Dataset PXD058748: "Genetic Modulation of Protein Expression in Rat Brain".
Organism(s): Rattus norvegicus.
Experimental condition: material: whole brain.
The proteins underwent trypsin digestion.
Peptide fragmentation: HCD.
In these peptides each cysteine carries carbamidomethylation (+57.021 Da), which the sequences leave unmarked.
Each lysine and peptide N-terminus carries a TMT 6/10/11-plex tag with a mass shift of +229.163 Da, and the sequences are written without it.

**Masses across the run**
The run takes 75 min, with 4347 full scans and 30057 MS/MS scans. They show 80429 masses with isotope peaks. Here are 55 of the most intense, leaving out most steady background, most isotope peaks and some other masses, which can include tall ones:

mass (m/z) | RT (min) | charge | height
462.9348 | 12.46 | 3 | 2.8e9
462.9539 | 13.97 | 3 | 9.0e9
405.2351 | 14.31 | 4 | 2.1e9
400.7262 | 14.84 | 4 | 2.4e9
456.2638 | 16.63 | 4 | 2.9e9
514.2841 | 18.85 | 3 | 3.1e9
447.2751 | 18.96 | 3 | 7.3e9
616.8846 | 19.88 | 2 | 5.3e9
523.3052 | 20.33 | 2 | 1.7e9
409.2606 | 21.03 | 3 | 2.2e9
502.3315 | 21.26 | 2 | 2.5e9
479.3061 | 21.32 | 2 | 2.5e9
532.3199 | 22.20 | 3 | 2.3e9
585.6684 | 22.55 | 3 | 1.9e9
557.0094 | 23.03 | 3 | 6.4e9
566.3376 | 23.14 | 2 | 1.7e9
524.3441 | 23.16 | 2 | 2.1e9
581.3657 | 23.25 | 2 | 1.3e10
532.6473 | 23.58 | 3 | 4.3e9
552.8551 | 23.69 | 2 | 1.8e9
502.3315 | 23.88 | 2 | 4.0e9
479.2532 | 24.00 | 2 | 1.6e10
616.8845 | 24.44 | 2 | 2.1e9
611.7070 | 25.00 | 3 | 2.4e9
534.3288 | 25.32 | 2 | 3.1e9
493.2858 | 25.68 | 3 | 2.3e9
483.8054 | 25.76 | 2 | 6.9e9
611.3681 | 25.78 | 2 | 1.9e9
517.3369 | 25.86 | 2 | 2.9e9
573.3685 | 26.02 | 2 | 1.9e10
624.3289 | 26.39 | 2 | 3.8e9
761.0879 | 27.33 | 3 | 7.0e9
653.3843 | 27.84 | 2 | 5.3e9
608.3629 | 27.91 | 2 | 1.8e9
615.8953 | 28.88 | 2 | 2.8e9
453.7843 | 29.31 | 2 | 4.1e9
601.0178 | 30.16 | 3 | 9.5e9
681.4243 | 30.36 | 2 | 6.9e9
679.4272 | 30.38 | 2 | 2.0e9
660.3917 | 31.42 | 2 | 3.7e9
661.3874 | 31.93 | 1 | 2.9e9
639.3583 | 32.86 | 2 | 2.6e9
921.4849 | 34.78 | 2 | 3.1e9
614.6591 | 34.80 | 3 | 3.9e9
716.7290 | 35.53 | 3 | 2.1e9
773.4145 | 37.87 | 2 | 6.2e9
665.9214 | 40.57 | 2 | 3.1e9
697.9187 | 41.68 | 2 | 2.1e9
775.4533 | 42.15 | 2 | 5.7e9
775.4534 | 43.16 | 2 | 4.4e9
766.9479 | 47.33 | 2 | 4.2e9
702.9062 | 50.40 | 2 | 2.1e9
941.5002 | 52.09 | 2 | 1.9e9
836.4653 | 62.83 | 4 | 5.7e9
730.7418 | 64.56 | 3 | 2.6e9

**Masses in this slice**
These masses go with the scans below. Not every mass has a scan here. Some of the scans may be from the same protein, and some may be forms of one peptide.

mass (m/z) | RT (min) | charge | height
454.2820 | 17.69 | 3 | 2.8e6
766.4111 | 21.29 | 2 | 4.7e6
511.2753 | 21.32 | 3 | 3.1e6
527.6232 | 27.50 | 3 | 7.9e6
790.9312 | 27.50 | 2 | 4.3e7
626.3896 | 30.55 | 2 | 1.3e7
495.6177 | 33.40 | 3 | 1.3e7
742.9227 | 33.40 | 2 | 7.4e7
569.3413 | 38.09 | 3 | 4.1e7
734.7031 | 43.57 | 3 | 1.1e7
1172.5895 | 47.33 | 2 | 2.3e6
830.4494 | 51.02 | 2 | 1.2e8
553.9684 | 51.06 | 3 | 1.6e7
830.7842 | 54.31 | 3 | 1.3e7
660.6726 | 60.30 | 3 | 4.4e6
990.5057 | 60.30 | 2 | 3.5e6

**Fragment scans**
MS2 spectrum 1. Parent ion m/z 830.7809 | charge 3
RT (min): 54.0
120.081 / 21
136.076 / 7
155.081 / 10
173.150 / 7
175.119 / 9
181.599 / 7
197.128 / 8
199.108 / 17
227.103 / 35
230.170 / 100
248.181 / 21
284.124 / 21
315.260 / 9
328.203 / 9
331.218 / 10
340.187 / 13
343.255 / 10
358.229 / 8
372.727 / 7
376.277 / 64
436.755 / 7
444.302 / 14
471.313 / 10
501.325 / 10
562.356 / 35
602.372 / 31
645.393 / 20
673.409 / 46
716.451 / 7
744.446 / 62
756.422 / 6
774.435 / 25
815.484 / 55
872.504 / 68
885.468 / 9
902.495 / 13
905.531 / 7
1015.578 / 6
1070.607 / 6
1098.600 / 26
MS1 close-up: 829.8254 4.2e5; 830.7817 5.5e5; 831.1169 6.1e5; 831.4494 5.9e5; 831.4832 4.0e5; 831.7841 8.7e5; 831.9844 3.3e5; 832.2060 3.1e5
Assignments: 230.170 = intact tag | 872.504 = b8 | 376.277 = y1 | 744.446 = b6 | 815.484 = b7 | 673.409 = b5 | 227.103 = int PE | 562.356 = y2 | 602.372 = b4 | 1098.600 = b10 | 774.435 = y4-CH4SO | 284.124 = int GPE | 645.393 = y3-CH4SO | 199.108 = int PE-CO | 444.302 = b2 | 902.495 = y5-CH4SO | 340.187 = int PEL | 155.081 = int GP | 331.218 = b1 | 501.325 = b3 | 716.451 = a6 | 1015.578 = y6-CH4SO | 1070.607 = a10
Potential peptides:
1. TLGTAAAGPELAELQEM(ox)WK: very strong

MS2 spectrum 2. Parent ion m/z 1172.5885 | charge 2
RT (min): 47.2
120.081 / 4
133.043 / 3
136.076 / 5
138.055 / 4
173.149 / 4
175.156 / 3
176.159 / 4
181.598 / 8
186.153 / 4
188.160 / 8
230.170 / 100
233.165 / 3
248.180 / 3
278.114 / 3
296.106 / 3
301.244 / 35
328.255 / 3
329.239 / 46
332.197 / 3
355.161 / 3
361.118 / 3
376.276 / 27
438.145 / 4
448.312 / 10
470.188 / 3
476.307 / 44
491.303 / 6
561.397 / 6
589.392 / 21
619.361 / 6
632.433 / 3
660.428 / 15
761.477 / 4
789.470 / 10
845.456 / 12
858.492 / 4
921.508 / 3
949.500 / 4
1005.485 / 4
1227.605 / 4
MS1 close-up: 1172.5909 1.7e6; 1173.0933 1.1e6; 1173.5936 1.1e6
Assignments: 230.170 = intact tag | 329.239 = b1 | 476.307 = b2 | 301.244 = a1 | 376.276 = y1 | 589.392 = b3 | 660.428 = b4 | 845.456 = y5 | 789.470 = b5 | 448.312 = a2 | 491.303 = y2 | 619.361 = y3 | 561.397 = a3 | 136.076 = Y immonium | 949.500 = b6 | 438.145 = int CYN | 761.477 = a5 | 1005.485 = y6 | 120.081 = F immonium | 470.188 = int PEQD | 921.508 = a6 | 278.114 = int YN | 361.118 = int AEC | 632.433 = a4 | 133.043 = C(cam) immonium | 355.161 = int PEQ | 332.197 = int FLA
Potential peptides:
1. VFLAECYNLCPEQDK: very strong

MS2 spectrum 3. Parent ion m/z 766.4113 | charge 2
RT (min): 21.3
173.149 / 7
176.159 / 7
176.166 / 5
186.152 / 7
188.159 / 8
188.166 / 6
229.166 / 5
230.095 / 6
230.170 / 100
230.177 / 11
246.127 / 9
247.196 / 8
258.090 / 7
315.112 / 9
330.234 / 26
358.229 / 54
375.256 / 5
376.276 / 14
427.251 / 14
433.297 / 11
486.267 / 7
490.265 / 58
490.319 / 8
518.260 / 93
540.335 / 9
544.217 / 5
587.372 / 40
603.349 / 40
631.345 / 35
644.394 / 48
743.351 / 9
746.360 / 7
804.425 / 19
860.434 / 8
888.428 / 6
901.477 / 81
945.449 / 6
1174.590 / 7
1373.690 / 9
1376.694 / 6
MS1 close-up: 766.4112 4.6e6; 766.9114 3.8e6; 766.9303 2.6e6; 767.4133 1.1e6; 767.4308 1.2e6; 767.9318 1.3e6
Assignments: 230.170 = intact tag | 518.260 = b2 | 901.477 = y7 | 490.265 = a2 | 358.229 = b1 | 644.394 = y5 | 587.372 = y4 | 603.349 = a3 | 631.345 = b3 | 330.234 = a1 | 804.425 = y6 | 376.276 = y1 | 433.297 = y2 | 315.112 = int PCG | 860.434 = a5 | 490.319 = y3 | 258.090 = int PC | 1174.590 = y9 | 230.095 = int PC-CO | 945.449 = b6 | 888.428 = b5
Potential peptides:
1. QCLPCGPGGK: very strong

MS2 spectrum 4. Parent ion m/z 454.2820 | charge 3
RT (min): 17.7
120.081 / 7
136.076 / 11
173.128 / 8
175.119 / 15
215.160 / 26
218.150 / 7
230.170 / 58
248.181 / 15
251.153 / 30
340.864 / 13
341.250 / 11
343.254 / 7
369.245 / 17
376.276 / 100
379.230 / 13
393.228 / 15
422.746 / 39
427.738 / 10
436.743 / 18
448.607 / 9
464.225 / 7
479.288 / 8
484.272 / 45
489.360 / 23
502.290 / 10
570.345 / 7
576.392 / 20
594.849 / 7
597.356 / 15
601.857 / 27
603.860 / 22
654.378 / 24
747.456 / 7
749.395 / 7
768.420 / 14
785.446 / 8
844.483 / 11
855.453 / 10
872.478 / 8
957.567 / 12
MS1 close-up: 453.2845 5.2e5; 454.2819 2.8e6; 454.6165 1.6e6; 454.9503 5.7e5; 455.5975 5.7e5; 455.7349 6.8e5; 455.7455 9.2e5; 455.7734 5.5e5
Assignments: 376.276 = y1 | 230.170 = intact tag | 484.272 = b2-NH3 | 251.153 = b2++ | 654.378 = b4-NH3 | 489.360 = y2 | 576.392 = y3 | 436.743 = b6++ | 597.356 = b3-NH3 | 393.228 = b5++ | 768.420 = b5-NH3 | 844.483 = a6 | 427.738 = b6-H2O++ | 855.453 = b6-NH3 | 448.607 = precursor-NH3+++ | 872.478 = b6 | 785.446 = b5 | 747.456 = y5
Potential peptides:
1. RDLGNSIK: very strong

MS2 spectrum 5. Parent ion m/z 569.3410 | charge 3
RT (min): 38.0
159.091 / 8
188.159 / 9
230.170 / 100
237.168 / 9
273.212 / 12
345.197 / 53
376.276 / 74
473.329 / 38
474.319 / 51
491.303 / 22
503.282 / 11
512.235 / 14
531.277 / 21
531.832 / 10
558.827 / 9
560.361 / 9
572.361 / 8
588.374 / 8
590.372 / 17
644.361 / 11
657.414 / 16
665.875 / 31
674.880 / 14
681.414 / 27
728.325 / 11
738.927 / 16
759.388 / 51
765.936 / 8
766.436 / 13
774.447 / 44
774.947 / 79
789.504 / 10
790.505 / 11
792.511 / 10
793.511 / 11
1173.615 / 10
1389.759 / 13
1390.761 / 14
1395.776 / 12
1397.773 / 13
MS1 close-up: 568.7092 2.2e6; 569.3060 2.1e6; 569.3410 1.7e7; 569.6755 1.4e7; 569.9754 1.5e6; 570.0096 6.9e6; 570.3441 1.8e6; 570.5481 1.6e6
Assignments: 230.170 = intact tag | 376.276 = y1 | 345.197 = b1 | 474.319 = y4++ | 759.388 = b4 | 665.875 = b7++ | 681.414 = y7++ | 491.303 = y2 | 531.277 = b2 | 590.372 = y3 | 503.282 = a2 | 644.361 = b3 | 531.832 = y5++ | 558.827 = b5++ | 588.374 = y6++ | 159.091 = W immonium | 572.361 = y3-H2O
Potential peptides:
1. DWLDKVDK: very strong

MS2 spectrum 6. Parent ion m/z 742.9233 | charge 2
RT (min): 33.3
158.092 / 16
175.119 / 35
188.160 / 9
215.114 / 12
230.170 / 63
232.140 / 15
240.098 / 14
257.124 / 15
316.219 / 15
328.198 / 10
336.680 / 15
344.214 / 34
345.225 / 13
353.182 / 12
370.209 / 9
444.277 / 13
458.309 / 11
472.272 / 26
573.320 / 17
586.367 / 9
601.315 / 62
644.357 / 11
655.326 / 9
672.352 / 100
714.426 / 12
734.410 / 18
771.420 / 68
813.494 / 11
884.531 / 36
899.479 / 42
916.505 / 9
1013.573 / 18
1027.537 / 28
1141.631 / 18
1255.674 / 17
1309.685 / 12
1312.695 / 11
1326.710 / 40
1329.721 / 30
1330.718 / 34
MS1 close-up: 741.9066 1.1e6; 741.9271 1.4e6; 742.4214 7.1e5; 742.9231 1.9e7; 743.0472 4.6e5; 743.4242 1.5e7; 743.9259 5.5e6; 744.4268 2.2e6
Assignments: 672.352 = b4 | 771.420 = b5 | 230.170 = intact tag | 601.315 = b3 | 899.479 = b6 | 884.531 = y8 | 175.119 = y1 | 344.214 = b1 | 1027.537 = b7 | 472.272 = b2 | 1141.631 = y10 | 1013.573 = y9 | 734.410 = precursor-NH3++ | 573.320 = a3 | 158.092 = y1-NH3 | 257.124 = int QQ | 316.219 = a1 | 232.140 = y2 | 345.225 = y3 | 444.277 = a2 | 215.114 = y2-NH3 | 714.426 = y6 | 813.494 = y7 | 644.357 = a4 | 458.309 = y4 | 328.198 = y3-NH3 | 655.326 = b4-NH3 | 370.209 = int QQL | 586.367 = y5
Potential peptides:
1. NQEAVQQLLGR: very strong

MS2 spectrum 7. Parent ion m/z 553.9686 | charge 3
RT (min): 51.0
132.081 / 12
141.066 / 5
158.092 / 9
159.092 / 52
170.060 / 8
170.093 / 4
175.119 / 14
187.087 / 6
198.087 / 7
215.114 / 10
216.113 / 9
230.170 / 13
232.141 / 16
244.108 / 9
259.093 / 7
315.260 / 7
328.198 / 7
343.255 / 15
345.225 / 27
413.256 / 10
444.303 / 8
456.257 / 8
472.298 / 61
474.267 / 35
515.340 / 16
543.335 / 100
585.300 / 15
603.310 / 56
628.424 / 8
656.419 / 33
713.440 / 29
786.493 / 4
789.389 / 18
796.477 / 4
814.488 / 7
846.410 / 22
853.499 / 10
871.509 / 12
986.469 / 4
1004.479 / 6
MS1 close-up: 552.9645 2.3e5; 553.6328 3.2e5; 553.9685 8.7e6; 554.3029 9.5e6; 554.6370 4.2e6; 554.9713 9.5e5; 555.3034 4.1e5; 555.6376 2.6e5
Assignments: 543.335 = b3 | 472.298 = b2 | 603.310 = y5 | 159.092 = W immonium | 474.267 = y4 | 656.419 = b4 | 713.440 = b5 | 345.225 = y3 | 846.410 = y7 | 789.389 = y6 | 515.340 = a3 | 232.141 = y2 | 343.255 = b1 | 585.300 = y5-H2O | 175.119 = y1 | 230.170 = intact tag | 871.509 = b7 | 853.499 = b7-H2O | 215.114 = y2-NH3 | 216.113 = int GW-CO | 244.108 = int GW | 158.092 = y1-NH3 | 628.424 = a4 | 444.303 = a2 | 456.257 = y4-H2O | 315.260 = a1 | 259.093 = int EE | 814.488 = b6 | 328.198 = y3-NH3 | 1004.479 = y9 | 786.493 = a6 | 986.469 = y9-H2O | 796.477 = b6-H2O
Potential peptides:
1. LEALGTGWEELGR: very strong

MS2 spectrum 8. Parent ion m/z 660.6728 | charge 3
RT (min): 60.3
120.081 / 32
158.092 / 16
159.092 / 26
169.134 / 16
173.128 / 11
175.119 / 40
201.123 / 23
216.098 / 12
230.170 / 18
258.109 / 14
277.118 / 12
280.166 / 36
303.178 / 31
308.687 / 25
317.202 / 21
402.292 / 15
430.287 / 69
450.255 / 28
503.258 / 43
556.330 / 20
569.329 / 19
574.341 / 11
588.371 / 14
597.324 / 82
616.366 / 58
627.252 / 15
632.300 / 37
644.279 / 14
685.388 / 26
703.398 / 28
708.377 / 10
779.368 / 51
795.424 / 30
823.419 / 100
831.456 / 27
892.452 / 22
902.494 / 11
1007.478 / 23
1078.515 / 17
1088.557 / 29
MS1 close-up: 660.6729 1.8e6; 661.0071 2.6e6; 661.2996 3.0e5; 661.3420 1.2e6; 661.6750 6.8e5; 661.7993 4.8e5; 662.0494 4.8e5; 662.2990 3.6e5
Assignments: 430.287 = b2 | 616.366 = b3 | 779.368 = y7 | 503.258 = y5 | 175.119 = y1 | 632.300 = y6 | 120.081 = F immonium | 303.178 = y3 | 1088.557 = b8 | 703.398 = b4 | 831.456 = b5 | 685.388 = b4-H2O | 159.092 = W immonium | 1007.478 = y9 | 892.452 = y8 | 317.202 = b1 | 230.170 = intact tag | 1078.515 = y10 | 158.092 = y1-NH3 | 402.292 = a2 | 588.371 = a3 | 258.109 = int AAD | 277.118 = int FE | 216.098 = int SQ | 902.494 = b6
Potential peptides:
1. SLWSQAADLFEAEGAR: very strong

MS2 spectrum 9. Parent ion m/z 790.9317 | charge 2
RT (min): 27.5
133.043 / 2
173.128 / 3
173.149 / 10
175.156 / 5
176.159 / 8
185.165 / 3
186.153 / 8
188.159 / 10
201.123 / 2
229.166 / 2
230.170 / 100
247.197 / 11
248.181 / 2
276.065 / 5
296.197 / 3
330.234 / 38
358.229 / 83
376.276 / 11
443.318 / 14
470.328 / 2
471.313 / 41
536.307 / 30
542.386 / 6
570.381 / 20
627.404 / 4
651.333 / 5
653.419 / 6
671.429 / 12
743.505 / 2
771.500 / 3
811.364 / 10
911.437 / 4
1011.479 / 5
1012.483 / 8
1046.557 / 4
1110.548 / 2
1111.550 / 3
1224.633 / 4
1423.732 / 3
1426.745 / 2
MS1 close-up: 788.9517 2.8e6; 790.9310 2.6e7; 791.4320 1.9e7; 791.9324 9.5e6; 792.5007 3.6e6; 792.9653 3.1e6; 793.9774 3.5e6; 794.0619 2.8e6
Assignments: 230.170 = intact tag | 358.229 = b1 | 471.313 = b2 | 330.234 = a1 | 536.307 = y2 | 570.381 = b3 | 443.318 = a2 | 671.429 = b4 | 376.276 = y1 | 811.364 = y4 | 653.419 = b4-H2O | 542.386 = a3 | 651.333 = y3 | 276.065 = int CD | 1011.479 = y6 | 173.128 = int VT-CO | 1111.550 = y7 isotope | 1110.548 = y7 | 201.123 = int VT | 133.043 = C(cam) immonium
Potential peptides:
1. QLVTVCDCK: very strong

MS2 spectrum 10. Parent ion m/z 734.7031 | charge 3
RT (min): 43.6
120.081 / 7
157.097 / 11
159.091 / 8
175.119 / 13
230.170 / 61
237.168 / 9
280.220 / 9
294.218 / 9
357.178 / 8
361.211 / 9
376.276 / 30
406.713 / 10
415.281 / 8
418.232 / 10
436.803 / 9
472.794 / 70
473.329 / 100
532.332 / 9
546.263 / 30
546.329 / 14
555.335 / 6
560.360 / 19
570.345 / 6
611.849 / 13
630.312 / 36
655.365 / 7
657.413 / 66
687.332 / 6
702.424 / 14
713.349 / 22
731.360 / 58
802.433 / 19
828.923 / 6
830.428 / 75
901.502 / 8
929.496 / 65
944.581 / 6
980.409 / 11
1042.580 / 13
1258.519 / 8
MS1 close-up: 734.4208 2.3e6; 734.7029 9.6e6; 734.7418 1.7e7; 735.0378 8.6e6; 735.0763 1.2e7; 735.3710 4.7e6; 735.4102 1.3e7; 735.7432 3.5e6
Assignments: 472.794 = b4++ | 230.170 = intact tag | 546.263 = y5 | 546.329 = b5++ | 175.119 = y1 | 611.849 = b6++ | 980.409 = y9 | 294.218 = b1++ | 415.281 = b3++ | 1258.519 = y11 | 655.365 = b7++ | 120.081 = F immonium | 944.581 = b4 | 828.923 = b10++
Potential peptides:
1. KLEDFMSTMDANGER: very strong
Probable second peptide in the scan: MGPDTVVITSSDLPSPK [z=3] - 376.276 = y1 | 418.232 = b2 | 473.329 = y2 | 560.360 = y3 | 630.312 = b4 | 657.413 = y4 | 731.360 = b5 | 830.428 = b6 | 929.496 = b7 | 1042.580 = b8

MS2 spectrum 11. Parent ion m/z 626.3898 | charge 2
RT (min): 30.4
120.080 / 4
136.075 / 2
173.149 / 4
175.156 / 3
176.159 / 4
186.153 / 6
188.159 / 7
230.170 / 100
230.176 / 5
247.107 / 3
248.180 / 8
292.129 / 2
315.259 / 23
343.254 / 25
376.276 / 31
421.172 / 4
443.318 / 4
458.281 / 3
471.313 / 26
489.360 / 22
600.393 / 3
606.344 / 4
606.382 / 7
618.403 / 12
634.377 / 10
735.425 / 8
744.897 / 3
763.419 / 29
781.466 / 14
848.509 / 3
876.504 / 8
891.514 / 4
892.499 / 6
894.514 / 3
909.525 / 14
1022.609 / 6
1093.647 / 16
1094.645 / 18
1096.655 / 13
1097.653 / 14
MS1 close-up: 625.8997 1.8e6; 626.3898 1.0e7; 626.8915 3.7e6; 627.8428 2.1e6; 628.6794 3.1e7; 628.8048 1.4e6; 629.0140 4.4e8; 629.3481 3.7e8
Assignments: -
Potential peptides: unidentified

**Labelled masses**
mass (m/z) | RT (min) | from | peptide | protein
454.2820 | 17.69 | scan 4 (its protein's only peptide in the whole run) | RDLGNSIK | Ksr2 (rests on one peptide)
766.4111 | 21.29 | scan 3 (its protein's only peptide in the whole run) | QCLPCGPGGK | Avp (rests on one peptide)
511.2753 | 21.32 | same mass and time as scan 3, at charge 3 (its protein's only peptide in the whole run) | QCLPCGPGGK | Avp (rests on one peptide)
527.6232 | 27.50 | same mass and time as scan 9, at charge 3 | QLVTVCDCK | Inpp4a
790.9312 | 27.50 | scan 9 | QLVTVCDCK | Inpp4a
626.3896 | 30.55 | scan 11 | unlabelled | -
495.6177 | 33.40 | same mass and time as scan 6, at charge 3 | NQEAVQQLLGR | Sptbn2
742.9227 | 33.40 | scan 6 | NQEAVQQLLGR | Sptbn2
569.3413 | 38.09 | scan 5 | DWLDKVDK | Sptbn2
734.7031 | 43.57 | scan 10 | KLEDFMSTMDANGER | Sptbn2
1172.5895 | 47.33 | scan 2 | VFLAECYNLCPEQDK | Ntrk2
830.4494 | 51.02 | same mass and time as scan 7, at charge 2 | LEALGTGWEELGR | Sptbn2
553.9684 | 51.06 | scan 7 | LEALGTGWEELGR | Sptbn2
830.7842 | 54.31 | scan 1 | TLGTAAAGPELAELQEM(ox)WK | Sptbn2
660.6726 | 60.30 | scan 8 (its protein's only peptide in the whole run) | SLWSQAADLFEAEGAR | Qrsl1 (rests on one peptide)
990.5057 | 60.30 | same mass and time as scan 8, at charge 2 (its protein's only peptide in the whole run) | SLWSQAADLFEAEGAR | Qrsl1 (rests on one peptide)

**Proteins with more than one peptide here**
- Scans 1, 5, 6, 7 and 10: 5 peptides of Spectrin beta chain, non-erythrocytic 2 (Sptbn2, Q9QWN8). These scans cover residues 1147-1159, 1213-1227, 1263-1273, 1331-1338 and 1553-1571 of its 2388 residues.